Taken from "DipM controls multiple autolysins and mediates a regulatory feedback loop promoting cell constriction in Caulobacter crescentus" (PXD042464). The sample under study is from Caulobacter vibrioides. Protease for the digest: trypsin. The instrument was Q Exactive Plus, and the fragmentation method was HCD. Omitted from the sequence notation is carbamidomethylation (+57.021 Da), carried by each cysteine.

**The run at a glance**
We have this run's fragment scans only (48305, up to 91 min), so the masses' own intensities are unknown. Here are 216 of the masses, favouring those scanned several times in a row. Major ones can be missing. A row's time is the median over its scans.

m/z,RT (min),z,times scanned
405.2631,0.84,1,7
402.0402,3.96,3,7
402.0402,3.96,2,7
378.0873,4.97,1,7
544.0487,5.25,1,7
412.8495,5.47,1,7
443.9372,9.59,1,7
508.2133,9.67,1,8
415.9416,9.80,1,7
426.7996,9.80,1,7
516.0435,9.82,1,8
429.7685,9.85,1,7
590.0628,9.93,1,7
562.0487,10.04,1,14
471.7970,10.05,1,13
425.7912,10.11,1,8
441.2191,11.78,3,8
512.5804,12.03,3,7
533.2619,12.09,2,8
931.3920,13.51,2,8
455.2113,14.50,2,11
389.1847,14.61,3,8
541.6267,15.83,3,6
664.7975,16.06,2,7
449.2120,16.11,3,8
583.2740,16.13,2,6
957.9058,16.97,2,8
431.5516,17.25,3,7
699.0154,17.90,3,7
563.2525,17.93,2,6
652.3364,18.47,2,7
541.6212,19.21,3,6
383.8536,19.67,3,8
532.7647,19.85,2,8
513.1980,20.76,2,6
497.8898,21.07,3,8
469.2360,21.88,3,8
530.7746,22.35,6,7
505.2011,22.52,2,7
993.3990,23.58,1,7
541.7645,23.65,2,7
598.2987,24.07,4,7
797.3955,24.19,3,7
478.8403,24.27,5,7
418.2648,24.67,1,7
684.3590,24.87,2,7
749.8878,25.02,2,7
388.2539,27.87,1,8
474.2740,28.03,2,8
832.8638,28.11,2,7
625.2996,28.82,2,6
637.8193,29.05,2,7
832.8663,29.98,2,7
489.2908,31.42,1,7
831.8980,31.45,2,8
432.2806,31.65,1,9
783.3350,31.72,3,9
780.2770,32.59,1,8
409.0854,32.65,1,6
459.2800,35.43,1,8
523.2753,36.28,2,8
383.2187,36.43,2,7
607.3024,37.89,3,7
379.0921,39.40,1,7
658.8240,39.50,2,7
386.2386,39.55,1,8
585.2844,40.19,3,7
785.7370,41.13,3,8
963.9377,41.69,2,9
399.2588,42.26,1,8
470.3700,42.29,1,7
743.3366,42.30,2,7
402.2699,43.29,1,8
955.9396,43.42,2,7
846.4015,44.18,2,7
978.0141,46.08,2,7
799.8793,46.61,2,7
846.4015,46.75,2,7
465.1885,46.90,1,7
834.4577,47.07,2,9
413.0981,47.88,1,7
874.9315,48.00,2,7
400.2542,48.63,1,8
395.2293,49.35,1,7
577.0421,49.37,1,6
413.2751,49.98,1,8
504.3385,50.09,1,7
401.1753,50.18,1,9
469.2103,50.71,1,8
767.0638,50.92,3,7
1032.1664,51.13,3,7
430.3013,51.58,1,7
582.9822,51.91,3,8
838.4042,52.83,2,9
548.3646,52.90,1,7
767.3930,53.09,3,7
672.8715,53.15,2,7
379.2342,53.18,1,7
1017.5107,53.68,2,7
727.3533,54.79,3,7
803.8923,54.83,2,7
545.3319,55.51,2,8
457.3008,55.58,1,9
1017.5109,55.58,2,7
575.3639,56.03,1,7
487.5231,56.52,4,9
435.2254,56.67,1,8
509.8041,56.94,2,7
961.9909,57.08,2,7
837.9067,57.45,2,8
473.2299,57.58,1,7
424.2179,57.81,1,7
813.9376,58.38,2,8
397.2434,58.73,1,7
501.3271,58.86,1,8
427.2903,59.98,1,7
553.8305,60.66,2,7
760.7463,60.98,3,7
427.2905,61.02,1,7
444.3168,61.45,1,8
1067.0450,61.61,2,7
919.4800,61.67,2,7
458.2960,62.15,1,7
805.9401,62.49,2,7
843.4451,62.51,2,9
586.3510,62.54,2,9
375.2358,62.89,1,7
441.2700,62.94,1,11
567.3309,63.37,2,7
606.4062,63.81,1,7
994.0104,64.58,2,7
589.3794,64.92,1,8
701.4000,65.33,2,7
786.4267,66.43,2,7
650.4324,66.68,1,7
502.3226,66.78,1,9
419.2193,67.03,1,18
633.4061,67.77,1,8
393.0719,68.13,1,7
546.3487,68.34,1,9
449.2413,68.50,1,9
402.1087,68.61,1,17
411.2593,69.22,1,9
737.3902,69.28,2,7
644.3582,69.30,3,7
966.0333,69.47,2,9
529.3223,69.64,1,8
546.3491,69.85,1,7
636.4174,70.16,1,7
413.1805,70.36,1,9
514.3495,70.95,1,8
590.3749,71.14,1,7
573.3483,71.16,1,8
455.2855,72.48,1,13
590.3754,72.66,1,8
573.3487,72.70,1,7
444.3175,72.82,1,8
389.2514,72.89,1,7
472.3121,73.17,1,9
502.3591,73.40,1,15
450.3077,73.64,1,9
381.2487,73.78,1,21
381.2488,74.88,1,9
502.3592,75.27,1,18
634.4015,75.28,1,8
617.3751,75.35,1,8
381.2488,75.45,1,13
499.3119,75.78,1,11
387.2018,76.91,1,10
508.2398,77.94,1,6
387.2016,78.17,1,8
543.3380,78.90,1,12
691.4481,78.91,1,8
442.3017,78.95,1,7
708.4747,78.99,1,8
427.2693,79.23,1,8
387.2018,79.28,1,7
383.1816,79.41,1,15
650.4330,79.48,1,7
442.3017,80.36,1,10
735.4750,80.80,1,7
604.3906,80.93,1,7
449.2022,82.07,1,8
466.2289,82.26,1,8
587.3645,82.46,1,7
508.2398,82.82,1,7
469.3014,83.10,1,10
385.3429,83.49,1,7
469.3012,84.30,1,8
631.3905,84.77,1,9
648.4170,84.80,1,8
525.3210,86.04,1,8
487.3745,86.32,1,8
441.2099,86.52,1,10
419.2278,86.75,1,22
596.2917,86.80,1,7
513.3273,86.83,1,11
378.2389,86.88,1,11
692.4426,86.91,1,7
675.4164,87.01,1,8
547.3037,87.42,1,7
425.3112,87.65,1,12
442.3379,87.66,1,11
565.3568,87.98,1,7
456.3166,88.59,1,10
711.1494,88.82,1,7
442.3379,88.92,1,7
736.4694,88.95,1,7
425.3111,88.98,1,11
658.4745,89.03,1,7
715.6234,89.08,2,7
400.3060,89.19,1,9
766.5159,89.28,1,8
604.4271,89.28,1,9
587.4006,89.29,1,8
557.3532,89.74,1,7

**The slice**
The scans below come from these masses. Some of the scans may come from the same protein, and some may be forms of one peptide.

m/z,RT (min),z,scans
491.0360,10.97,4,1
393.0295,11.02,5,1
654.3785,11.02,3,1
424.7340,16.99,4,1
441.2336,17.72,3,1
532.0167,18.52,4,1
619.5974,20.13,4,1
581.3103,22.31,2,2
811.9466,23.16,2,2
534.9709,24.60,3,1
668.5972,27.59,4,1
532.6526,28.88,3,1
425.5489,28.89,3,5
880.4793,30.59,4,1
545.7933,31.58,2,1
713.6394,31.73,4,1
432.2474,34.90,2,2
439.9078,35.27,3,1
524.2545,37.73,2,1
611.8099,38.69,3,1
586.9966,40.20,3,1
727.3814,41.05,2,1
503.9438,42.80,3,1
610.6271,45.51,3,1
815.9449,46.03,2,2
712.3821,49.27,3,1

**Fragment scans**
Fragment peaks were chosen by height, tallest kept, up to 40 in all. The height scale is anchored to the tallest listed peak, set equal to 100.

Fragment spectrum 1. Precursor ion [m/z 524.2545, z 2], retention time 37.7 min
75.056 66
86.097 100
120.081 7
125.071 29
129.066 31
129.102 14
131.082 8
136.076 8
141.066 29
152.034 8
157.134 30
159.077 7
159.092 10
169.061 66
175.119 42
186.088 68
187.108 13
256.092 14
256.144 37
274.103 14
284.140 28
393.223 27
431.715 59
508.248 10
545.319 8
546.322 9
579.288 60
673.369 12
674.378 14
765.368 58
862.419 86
Ion assignments: 120.081 imm F; 159.092 imm W; 169.061 b2-NH3+; 175.119 y1+; 186.088 b2+; 256.144 int. PW-CO; 284.140 int. PW; 393.223 y3+; 431.715 y7++; 508.248 y4+; 579.288 y5+; 765.368 y6+; 862.419 y7+
Rank 1: GQPWADFAR (almost certain)
Source protein: Cytochrome P450 CypX (CCNA_00995, A0A0H3C733)

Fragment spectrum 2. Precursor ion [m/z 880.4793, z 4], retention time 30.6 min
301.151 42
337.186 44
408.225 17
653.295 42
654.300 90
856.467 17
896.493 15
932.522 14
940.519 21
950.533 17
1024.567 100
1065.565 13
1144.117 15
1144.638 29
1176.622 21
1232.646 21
Ion assignments: 301.151 b3+; 337.186 int. PAPA; 408.225 int. PAPAA; 856.467 y18++; 896.493 b9+; 932.522 y10-H2O+; 940.519 y20++; 950.533 y10+; 1024.567 y22++; 1144.117 y25++; 1176.622 y12+; 1232.646 b13+
Rank 1: TQAPAAKVEPAPAPAAPAPAPAPAKAPEPAAAAPEPVK (about even)
Source protein: Esterase lipase family protein FzeB (fzeB, A0A0H3CDE1), if the peptide is right

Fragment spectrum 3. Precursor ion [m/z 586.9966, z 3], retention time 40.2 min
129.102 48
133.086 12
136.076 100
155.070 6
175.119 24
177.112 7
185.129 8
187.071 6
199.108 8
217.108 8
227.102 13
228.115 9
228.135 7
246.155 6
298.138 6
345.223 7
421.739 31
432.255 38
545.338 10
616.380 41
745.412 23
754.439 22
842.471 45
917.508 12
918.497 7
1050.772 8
Ion assignments: 136.076 imm Y; 175.119 y1+; 185.129 int. AL; 187.071 int. EG; 199.108 int. PE-CO; 227.102 int. PE; 246.155 y2+; 298.138 int. PEA; 345.223 y3+; 421.739 y8++; 432.255 y4+; 545.338 y5+; 616.380 y6+; 745.412 y7+; 754.439 b7+; 842.471 y8+; 917.508 b8+
Rank 1: KLIVEGNYPEALSVAR (almost certain)
Source protein: Methionine synthase (CCNA_02221, A0A0H3CA50)

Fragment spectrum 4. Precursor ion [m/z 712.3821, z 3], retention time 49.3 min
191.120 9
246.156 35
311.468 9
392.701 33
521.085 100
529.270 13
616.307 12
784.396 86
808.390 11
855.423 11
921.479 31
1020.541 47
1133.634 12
Ion assignments: 246.156 y2+; 392.701 y8++; 529.270 y5+; 616.307 y6+; 784.396 y8+; 808.390 b9+; 855.423 y9+; 921.479 b10+; 1020.541 b11+; 1133.634 b12+
Rank 1: LAEAGHASALVLFAPASPADAR (highly likely)
Source protein: Esterase lipase family protein FzeB (fzeB, A0A0H3CDE1)

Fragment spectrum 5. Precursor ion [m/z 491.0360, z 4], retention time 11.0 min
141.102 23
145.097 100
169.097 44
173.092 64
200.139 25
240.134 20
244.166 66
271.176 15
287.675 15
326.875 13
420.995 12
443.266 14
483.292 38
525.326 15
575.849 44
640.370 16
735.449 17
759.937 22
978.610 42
Ion assignments: 141.102 int. AP-CO; 145.097 a2+; 169.097 int. AP; 173.092 b2+; 200.139 int. AK; 240.134 int. APA; 244.166 y2+; 271.176 int. AAK; 326.875 y10+++; 443.266 b5+; 483.292 y5+; 525.326 y11++; 575.849 y12++; 640.370 y13++; 759.937 y16++; 978.610 y10+
Rank 1: TAAKAPAAETAPAAKKPAAPK (highly likely)
Source protein: Esterase lipase family protein FzeB (fzeB, A0A0H3CDE1)

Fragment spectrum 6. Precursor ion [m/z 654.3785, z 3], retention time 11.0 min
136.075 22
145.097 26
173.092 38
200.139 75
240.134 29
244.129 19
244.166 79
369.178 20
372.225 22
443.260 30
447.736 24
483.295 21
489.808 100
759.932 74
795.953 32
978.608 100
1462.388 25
The same neutral mass as scan 5, at another charge and at about the same time. Recurring here: scan 5's b2+, b5+, y2+, y5+, y10+ and y16++.
Ion assignments: 145.097 a2+; 173.092 b2+; 200.139 int. AK; 240.134 int. APA; 244.129 b3+; 244.166 y2+; 369.178 int. PAAE; 372.225 b4+; 443.260 b5+; 447.736 b10-H2O++; 483.295 y5+; 489.808 y10++; 759.932 y16++; 978.608 y10+
Rank 1: TAAKAPAAETAPAAKKPAAPK (highly likely)
Source protein: Esterase lipase family protein FzeB (fzeB, A0A0H3CDE1)

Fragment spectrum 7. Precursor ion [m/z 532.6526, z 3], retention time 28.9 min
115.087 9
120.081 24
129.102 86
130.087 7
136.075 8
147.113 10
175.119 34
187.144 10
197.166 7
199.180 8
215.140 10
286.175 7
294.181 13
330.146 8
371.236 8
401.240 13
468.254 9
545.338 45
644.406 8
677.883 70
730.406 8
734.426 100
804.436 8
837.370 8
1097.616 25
Ion assignments: 175.119 y1+; 187.144 int. LT-CO; 215.140 int. LT; 294.181 int. PPV; 468.254 b8-NH3++; 545.338 y5+; 644.406 y6+; 677.883 y12++; 734.426 y13++; 804.436 y7+; 1097.616 y10+
Rank 1: KLTRPPVCVAVISR (almost certain)
Source protein: Putative NAD(P)H nitroreductase (CCNA_02736, A0A0H3CCZ5)

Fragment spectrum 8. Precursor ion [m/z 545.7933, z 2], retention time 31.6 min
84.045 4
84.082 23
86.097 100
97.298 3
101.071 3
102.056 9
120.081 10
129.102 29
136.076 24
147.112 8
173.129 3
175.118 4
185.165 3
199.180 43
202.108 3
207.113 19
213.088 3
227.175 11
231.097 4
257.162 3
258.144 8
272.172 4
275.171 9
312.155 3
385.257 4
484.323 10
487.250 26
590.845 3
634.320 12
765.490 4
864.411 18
Ion assignments: 84.045 imm E-H2O; 84.082 imm K-NH3; 86.097 imm L/I; 101.071 imm Q; 102.056 imm E; 120.081 imm F; 129.102 y1-H2O+; 147.112 y1+; 199.180 a2+; 213.088 int. PD; 227.175 b2+; 231.097 int. TE; 257.162 y2-H2O+; 258.144 y2-NH3+; 275.171 y2+; 487.250 y4+; 634.320 y5+; 864.411 y7+
Rank 1: LLTEFPDQK (almost certain)
Source protein: Cytochrome P450 CypX (CCNA_00995, A0A0H3C733)

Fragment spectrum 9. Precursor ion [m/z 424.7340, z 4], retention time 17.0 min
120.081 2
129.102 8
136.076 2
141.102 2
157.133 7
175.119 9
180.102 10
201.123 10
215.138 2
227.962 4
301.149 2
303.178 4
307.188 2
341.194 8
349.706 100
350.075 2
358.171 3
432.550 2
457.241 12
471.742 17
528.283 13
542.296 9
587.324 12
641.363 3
Ion assignments: 157.133 a2+; 175.119 y1+; 201.123 y5+++; 301.149 int. KGD; 341.194 y6-NH3++; 349.706 y6++; 358.171 int. KGDG; 471.742 y8++; 528.283 y9++; 542.296 b6+; 641.363 b7+
Rank 1: AIKGDGVIEDPGVNRR (highly likely)
Source protein: Outer membrane lipoprotein Blc (CCNA_03011, A0A0H3CC38)

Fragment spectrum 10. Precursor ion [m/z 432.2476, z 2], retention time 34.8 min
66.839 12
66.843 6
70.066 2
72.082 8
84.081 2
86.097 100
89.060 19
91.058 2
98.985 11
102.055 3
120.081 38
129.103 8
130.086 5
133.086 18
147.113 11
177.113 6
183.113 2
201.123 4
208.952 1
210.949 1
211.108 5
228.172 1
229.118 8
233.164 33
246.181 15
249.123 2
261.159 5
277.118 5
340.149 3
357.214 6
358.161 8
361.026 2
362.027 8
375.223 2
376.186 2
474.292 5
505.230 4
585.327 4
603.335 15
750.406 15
Ion assignments: 72.082 imm V; 84.081 imm K-NH3; 86.097 imm L/I; 102.055 imm E; 120.081 imm F; 129.103 y1-H2O+; 130.086 y1-NH3+; 147.113 y1+; 201.123 int. EV-CO; 211.108 int. EV-H2O; 229.118 int. EV; 233.164 a2+; 249.123 int. FE-CO; 261.159 b2+; 277.118 int. FE; 357.214 y3-H2O+; 375.223 y3+; 376.186 int. FEV; 474.292 y4+; 585.327 y5-H2O+; 603.335 y5+; 750.406 y6+
Rank 1: LFEVDLK (almost certain)
Source protein: Protein-export protein SecB (secB, B8GW20)

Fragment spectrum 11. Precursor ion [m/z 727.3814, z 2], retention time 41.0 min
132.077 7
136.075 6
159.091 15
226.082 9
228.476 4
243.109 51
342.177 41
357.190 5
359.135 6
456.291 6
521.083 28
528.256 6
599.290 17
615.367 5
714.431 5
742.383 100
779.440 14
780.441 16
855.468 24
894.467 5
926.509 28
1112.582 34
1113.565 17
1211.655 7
Ion assignments: 159.091 imm W; 226.082 b2-NH3+; 243.109 b2+; 342.177 b3+; 357.190 int. VWA; 528.256 b4+; 599.290 b5+; 742.383 y8+; 855.468 y9+; 926.509 y10+; 1112.582 y11+; 1211.655 y12+
Rank 1: NQVWAIPAPTGGSR (highly likely)
Source protein: Aspartate--tRNA(Asp/Asn) ligase (aspS, Q9A734)

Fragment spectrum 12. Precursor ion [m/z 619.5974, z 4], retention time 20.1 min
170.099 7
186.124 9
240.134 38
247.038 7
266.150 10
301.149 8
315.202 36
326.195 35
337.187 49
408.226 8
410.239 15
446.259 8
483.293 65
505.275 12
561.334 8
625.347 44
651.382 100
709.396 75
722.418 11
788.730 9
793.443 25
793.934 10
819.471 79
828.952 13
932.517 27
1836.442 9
Ion assignments: 186.124 b2+; 240.134 int. APA; 266.150 int. PAP; 301.149 int. TQA; 315.202 y3+; 326.195 y7++; 337.187 int. PAPA; 408.226 int. PAPAA; 410.239 y9++; 483.293 y5+; 505.275 int. PAPAPA; 625.347 b13++; 651.382 y7+; 709.396 b15++; 722.418 y8+; 793.443 b17++; 819.471 y9+; 828.952 b18++
Rank 1: GKTQAPAAKVEPAPAPAAPAPAPAPAK (highly likely)
Source protein: Esterase lipase family protein FzeB (fzeB, A0A0H3CDE1)

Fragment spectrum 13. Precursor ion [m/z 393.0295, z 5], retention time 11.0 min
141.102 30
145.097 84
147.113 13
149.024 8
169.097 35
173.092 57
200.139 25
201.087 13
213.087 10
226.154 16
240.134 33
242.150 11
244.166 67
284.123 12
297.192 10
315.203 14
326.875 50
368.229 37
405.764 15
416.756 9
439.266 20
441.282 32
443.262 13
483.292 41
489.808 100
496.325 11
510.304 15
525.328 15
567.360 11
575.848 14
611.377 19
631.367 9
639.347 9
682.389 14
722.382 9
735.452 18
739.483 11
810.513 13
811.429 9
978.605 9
The same neutral mass as scan 6, in a different charge state and at about the same time. Recurring here: scan 6's b2+, b5+, y2+, y5+, y10+ and y10++.
Ion assignments: 141.102 int. AP-CO; 145.097 a2+; 147.113 y1+; 169.097 int. AP; 173.092 b2+; 200.139 int. AK; 201.087 int. AE; 226.154 y2-H2O+; 240.134 int. APA; 242.150 y5++; 244.166 y2+; 297.192 y3-H2O+; 315.203 y3+; 326.875 y10+++; 368.229 y4-H2O+; 405.764 y8++; 441.282 y9++; 443.262 b5+; 483.292 y5+; 489.808 y10++; 496.325 int. PAAKK; 525.328 y11++; 575.848 y12++; 631.367 y13-H2O++; 682.389 b8+; 739.483 y7+; 810.513 y8+; 811.429 b9+; 978.605 y10+
Rank 1: TAAKAPAAETAPAAKKPAAPK (almost certain)
Source protein: Esterase lipase family protein FzeB (fzeB, A0A0H3CDE1)

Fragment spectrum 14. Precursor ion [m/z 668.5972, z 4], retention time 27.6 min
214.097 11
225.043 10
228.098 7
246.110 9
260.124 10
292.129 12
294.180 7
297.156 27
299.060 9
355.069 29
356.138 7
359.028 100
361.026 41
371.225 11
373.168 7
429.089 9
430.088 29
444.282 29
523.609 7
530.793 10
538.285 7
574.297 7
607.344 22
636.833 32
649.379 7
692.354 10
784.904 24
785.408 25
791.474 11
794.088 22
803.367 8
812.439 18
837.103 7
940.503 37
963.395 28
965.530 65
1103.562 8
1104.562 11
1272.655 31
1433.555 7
Ion assignments: 292.129 b2+; 294.180 y2+; 297.156 int. PAQ; 523.609 y14+++; 530.793 y9++; 636.833 y11++; 692.354 y12-NH3++; 784.904 y14++; 785.408 y14++ isotope; 794.088 y22+++; 940.503 b9+; 1103.562 b10+; 1272.655 y11+
Rank 1: YQGIRPAPGYPAQPDHTEKGTLFK (highly likely)
Source protein: Methionine synthase (CCNA_02221, A0A0H3CA50)

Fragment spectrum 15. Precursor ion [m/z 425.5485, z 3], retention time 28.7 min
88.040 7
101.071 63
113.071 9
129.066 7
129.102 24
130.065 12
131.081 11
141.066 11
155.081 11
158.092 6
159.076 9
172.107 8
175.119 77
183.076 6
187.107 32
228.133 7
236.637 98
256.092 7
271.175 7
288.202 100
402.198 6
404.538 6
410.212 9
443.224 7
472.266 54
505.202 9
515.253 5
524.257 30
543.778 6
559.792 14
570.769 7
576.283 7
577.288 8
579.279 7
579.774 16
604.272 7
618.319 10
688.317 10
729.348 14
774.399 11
Ion assignments: 88.040 imm D; 158.092 b2++; 175.119 y1+
Rank 1: KWWSSGVGDPR (about even)
Source protein: Acyl-CoA dehydrogenase (CCNA_00726, A0A0H3C5E8), if the peptide is right

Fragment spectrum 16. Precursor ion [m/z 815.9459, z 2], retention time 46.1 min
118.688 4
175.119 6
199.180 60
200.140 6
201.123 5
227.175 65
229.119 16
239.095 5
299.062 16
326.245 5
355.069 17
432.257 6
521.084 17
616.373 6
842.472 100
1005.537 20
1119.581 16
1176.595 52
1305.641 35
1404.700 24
Against scan 3, the neutral mass is about 128.09 Da lighter. Shared peaks include scan 3's y1+, y4+, y6+ and y8+.
Ion assignments: 175.119 y1+; 199.180 a2+; 201.123 int. LS; 227.175 b2+; 229.119 int. VE; 326.245 b3+; 432.257 y4+; 616.373 y6+; 842.472 y8+; 1005.537 y9+; 1119.581 y10+; 1176.595 y11+; 1305.641 y12+; 1404.700 y13+
Rank 1: LIVEGNYPEALSVAR (almost certain)
Source protein: Methionine synthase (CCNA_02221, A0A0H3CA50)

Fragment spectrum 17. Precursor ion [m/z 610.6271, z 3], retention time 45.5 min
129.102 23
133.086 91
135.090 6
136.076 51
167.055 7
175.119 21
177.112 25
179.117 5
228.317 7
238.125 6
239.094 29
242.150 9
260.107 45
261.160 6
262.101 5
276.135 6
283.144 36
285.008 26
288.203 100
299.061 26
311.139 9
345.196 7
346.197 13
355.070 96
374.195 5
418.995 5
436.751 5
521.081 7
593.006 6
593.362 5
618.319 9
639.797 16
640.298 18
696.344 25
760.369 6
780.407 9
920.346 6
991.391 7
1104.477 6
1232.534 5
Ion assignments: 136.076 imm Y; 175.119 y1+; 283.144 a2+; 288.203 y2+; 311.139 b2+; 639.797 y10++; 640.298 y10++ isotope; 696.344 y11++; 760.369 y12++
Rank 1: YFQIAPCFRDEDLR (highly likely)
Source protein: Aspartate--tRNA(Asp/Asn) ligase (aspS, Q9A734)

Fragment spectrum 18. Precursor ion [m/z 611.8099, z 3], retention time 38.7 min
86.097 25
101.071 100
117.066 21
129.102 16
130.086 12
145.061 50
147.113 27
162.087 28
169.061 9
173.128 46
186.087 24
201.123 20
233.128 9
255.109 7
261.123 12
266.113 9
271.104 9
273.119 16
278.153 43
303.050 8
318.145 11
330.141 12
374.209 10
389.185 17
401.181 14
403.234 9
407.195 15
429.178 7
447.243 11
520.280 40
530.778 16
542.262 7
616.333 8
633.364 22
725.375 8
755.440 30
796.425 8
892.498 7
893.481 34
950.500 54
Ion assignments: -
Rank 1: no reliable match
Several fragments fit a peptide of similar m/z: SGQGPYILEMK (2+, m/z 611.81): 145.061 b2+; 147.113 y1+; 273.119 b3+; 278.153 y2+; 330.141 b4+; 407.195 y3+; 520.280 y4+; 633.364 y5+; 796.425 y6+; 893.481 y7+; 950.500 y8+

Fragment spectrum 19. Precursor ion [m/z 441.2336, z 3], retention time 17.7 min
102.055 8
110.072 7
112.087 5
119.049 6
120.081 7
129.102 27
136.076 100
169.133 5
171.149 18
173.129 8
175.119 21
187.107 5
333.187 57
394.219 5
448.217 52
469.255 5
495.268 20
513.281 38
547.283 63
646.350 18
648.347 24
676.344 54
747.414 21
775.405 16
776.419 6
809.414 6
Ion assignments: 112.087 imm R-NH3; 136.076 imm Y; 175.119 y1+; 333.187 y3+; 394.219 b4-H2O+; 448.217 y4+; 495.268 b5-H2O+; 513.281 b5+; 547.283 y5+; 646.350 y6+; 648.347 a6+; 676.344 b6+; 747.414 a7+; 775.405 b7+; 809.414 y7+
Rank 1: RGPTTYVVDASR (almost certain)
Source protein: Methionine synthase (CCNA_02221, A0A0H3CA50)

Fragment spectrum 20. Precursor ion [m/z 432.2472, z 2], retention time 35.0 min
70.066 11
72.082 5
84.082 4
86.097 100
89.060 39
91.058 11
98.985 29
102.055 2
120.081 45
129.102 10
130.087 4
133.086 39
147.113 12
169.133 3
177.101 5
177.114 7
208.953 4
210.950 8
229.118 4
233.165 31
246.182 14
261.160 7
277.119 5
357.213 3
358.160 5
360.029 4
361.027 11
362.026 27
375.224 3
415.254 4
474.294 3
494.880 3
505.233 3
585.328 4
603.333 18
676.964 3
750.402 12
Same precursor as scan 10 and at about the same time. Recurring here: that scan's b2+, y1+, y3+, y4+, y5+ and y6+.
Ion assignments: 72.082 imm V; 84.082 imm K-NH3; 86.097 imm L/I; 102.055 imm E; 120.081 imm F; 129.102 y1-H2O+; 130.087 y1-NH3+; 147.113 y1+; 229.118 int. EV; 233.165 a2+; 261.160 b2+; 277.119 int. FE; 357.213 y3-H2O+; 375.224 y3+; 474.294 y4+; 585.328 y5-H2O+; 603.333 y5+; 750.402 y6+
Rank 1: LFEVDLK (almost certain)
Source protein: Protein-export protein SecB (secB, B8GW20)

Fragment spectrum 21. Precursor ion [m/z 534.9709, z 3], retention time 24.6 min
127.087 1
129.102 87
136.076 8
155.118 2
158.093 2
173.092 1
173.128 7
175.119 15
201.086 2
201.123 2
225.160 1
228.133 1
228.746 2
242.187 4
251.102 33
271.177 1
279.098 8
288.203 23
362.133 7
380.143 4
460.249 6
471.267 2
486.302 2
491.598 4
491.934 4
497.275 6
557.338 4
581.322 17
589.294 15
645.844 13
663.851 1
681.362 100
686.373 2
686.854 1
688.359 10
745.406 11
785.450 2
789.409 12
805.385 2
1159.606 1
Ion assignments: 136.076 imm Y; 158.093 y1-NH3+; 173.092 int. AE-CO; 175.119 y1+; 201.086 int. AE; 225.160 b2-NH3+; 242.187 b2+; 271.177 y2-NH3+; 288.203 y2+; 486.302 y4+; 497.275 y13+++; 557.338 y5+; 581.322 y10++; 645.844 y11++; 681.362 y12++; 745.406 y13++; 785.450 y7+
Rank 1: LKAEGYRVEAPTIR (almost certain)
Source protein: Esterase lipase family protein FzeB (fzeB, A0A0H3CDE1)

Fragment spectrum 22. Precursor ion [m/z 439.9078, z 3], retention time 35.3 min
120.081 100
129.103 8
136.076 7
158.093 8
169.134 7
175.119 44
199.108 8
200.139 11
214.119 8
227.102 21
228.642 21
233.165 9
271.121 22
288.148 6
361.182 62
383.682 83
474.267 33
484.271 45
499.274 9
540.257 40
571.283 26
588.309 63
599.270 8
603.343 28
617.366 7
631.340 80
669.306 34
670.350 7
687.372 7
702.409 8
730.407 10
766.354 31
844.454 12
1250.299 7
Ion assignments: 120.081 imm F; 158.093 y1-NH3+; 175.119 y1+; 214.119 int. VN; 271.121 b2-NH3+; 288.148 b2+; 361.182 y3+; 474.267 y4+; 484.271 b4+; 571.283 y5-NH3+; 588.309 y5+; 603.343 a5+; 631.340 b5+; 670.350 y6-NH3+; 687.372 y6+; 702.409 a6+; 730.407 b6+; 844.454 b7+
Rank 1: MRPVFVNIGER (almost certain)
Source protein: Methionine synthase (CCNA_02221, A0A0H3CA50)

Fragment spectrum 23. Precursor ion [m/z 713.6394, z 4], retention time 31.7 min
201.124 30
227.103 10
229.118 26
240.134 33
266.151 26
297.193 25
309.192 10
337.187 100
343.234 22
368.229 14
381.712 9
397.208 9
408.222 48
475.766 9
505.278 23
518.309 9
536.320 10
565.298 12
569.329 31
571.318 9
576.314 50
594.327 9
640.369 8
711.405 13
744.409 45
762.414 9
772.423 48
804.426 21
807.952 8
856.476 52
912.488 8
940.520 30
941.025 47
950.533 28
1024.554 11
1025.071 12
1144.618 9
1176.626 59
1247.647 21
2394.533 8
Ion assignments: 201.124 a2+; 227.103 int. EP; 229.118 b2+; 240.134 int. APA; 266.151 int. PAP; 297.193 int. PAK; 337.187 int. PAPA; 343.234 y3+; 368.229 int. APAK; 397.208 b4+; 408.222 int. PAPAA; 475.766 y10++; 505.278 int. PAPAPA; 536.320 int. PAPAKA; 565.298 b6+; 569.329 y5+; 571.318 y18+++; 594.327 int. PAKAPE; 640.369 y6+; 711.405 y7+; 772.423 y16++; 804.426 b9+; 807.952 y17++; 856.476 y18++; 940.520 y20++; 941.025 y20++ isotope; 950.533 y10+; 1024.554 y22++; 1176.626 y12+
Rank 1: VEPAPAPAAPAPAPAPAKAPEPAAAAPEPVK (almost certain)
Source protein: Esterase lipase family protein FzeB (fzeB, A0A0H3CDE1)

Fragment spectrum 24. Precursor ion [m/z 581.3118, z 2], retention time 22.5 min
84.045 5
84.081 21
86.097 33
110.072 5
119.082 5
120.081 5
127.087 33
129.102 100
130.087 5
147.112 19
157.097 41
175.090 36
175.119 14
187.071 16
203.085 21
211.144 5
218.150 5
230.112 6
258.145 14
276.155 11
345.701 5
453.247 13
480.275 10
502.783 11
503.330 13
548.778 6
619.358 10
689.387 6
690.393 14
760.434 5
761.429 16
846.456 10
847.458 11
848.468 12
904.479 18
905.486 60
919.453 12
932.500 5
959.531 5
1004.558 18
Ion assignments: 84.045 imm E-H2O; 84.081 imm K-NH3; 86.097 imm L/I; 129.102 y1-H2O+; 130.087 y1-NH3+; 147.112 y1+; 175.090 a2+; 203.085 b2+; 258.145 y2-H2O+; 276.155 y2+; 480.275 y8++; 846.456 y7+; 847.458 y7+ isotope
Rank 1: AMLDKVVEEK (highly likely)
Source protein: Methionine synthase (CCNA_02221, A0A0H3CA50)

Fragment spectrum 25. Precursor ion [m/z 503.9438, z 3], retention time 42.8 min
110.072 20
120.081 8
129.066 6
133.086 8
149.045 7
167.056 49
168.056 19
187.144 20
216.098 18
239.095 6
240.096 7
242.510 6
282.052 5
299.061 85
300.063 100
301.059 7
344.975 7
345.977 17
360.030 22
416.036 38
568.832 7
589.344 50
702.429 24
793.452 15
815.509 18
Ion assignments: -
Rank 1: unassigned

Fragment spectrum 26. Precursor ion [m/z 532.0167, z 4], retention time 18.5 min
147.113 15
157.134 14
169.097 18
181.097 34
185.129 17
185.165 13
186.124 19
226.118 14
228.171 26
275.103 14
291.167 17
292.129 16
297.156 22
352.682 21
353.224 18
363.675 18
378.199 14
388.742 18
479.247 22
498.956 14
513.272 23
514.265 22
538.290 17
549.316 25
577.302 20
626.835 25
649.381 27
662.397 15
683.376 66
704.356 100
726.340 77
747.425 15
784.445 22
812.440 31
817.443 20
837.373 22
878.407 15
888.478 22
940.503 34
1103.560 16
Compared with scan 14, the neutral mass is about 546.32 Da lighter. The peaks in common include that scan's b2+, b9+ and b10+. Shifted by that mass, divided by the ion's charge: scan 14's y11+ to 726.340 (y6+ here), y11++ to 363.675 (y6++ here).
Ion assignments: 147.113 y1+; 226.118 int. APG; 275.103 b2-NH3+; 292.129 b2+; 297.156 int. PAQ; 363.675 y6++; 514.265 y4+; 726.340 y6+; 837.373 y7-NH3+; 940.503 b9+; 1103.560 b10+
Rank 1: YQGIRPAPGYPAQPDHTEK (highly likely)
Source protein: Methionine synthase (CCNA_02221, A0A0H3CA50)

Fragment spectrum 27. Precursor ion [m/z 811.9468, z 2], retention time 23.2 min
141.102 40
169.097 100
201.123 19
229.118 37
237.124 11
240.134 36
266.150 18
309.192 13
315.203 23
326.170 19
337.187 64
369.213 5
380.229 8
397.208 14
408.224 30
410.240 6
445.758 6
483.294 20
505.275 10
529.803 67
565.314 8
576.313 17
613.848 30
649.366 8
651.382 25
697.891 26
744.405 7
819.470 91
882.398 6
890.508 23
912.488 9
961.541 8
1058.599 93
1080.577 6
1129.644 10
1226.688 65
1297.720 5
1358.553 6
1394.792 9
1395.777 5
Relative to scan 12, this peptide measures about 852.48 Da lighter. The peaks in common include that scan's y3+, y5+, y7+, y9+ and y9++.
Ion assignments: 141.102 int. PA-CO; 169.097 int. PA; 201.123 a2+; 229.118 b2+; 240.134 int. APA; 266.150 int. PAP; 315.203 y3+; 326.170 b3+; 337.187 int. PAPA; 369.213 y4-NH3+; 397.208 b4+; 408.224 int. PAPAA; 410.240 y9++; 445.758 y10++; 483.294 y5+; 505.275 int. PAPAPA; 529.803 y12++; 613.848 y14++; 649.366 y15++; 651.382 y7+; 697.891 y16++; 819.470 y9+; 890.508 y10+; 961.541 y11+; 1058.599 y12+; 1129.644 y13+; 1226.688 y14+; 1297.720 y15+
Rank 1: VEPAPAPAAPAPAPAPAK (almost certain)
Source protein: Esterase lipase family protein FzeB (fzeB, A0A0H3CDE1)

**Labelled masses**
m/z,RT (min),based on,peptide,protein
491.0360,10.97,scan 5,TAAKAPAAETAPAAKKPAAPK,fzeB
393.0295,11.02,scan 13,TAAKAPAAETAPAAKKPAAPK,fzeB
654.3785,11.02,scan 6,TAAKAPAAETAPAAKKPAAPK,fzeB
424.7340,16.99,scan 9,AIKGDGVIEDPGVNRR,Outer membrane lipoprotein Blc (A0A0H3CC38)
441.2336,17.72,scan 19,RGPTTYVVDASR,Methionine synthase (A0A0H3CA50)
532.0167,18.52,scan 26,YQGIRPAPGYPAQPDHTEK,Methionine synthase (A0A0H3CA50)
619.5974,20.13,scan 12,GKTQAPAAKVEPAPAPAAPAPAPAPAK,fzeB
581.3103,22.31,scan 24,AMLDKVVEEK,Methionine synthase (A0A0H3CA50)
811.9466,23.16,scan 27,VEPAPAPAAPAPAPAPAK,fzeB
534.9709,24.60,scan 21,LKAEGYRVEAPTIR,fzeB
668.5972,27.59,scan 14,YQGIRPAPGYPAQPDHTEKGTLFK,Methionine synthase (A0A0H3CA50)
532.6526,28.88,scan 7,KLTRPPVCVAVISR,Putative NAD(P)H nitroreductase (A0A0H3CCZ5)
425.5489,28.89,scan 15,KWWSSGVGDPR (only a guess),"Acyl-CoA dehydrogenase (A0A0H3C5E8), if the peptide is right"
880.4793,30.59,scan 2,TQAPAAKVEPAPAPAAPAPAPAPAKAPEPAAAAPEPVK (uncertain),"fzeB, if the peptide is right"
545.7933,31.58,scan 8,LLTEFPDQK,Cytochrome P450 CypX (A0A0H3C733)
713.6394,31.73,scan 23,VEPAPAPAAPAPAPAPAKAPEPAAAAPEPVK,fzeB
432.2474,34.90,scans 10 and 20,LFEVDLK,secB
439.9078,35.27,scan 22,MRPVFVNIGER,Methionine synthase (A0A0H3CA50)
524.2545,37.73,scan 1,GQPWADFAR,Cytochrome P450 CypX (A0A0H3C733)
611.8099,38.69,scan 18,unassigned,-
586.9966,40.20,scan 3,KLIVEGNYPEALSVAR,Methionine synthase (A0A0H3CA50)
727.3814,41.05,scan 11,NQVWAIPAPTGGSR,aspS
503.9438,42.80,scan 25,unassigned,-
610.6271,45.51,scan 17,YFQIAPCFRDEDLR,aspS
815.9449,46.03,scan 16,LIVEGNYPEALSVAR,Methionine synthase (A0A0H3CA50)
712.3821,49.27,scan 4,LAEAGHASALVLFAPASPADAR,fzeB

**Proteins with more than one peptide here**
- Scans 1 and 8: 2 peptides of Cytochrome P450 CypX (CCNA_00995, A0A0H3C733). These scans cover residues 38-46 and 299-307 of its 444 residues.
- Scans 3, 14, 16, 19, 22, 24 and 26: 7 peptides of Methionine synthase (CCNA_02221, A0A0H3CA50). These scans cover residues 5-15, 26-41, 510-521, 641-650 and 794-817 of its 899 residues.
- Scans 4, 5, 6, 12, 13, 21, 23 and 27: 6 peptides of Esterase lipase family protein FzeB (fzeB, A0A0H3CDE1). These scans cover residues 25-38, 93-114, 256-295 and 375-395 of its 438 residues. Scan 2 may belong here too.
- Scans 11 and 17: 2 peptides of Aspartate--tRNA(Asp/Asn) ligase (aspS, Q9A734). These scans cover residues 213-226 and 341-354 of its 609 residues.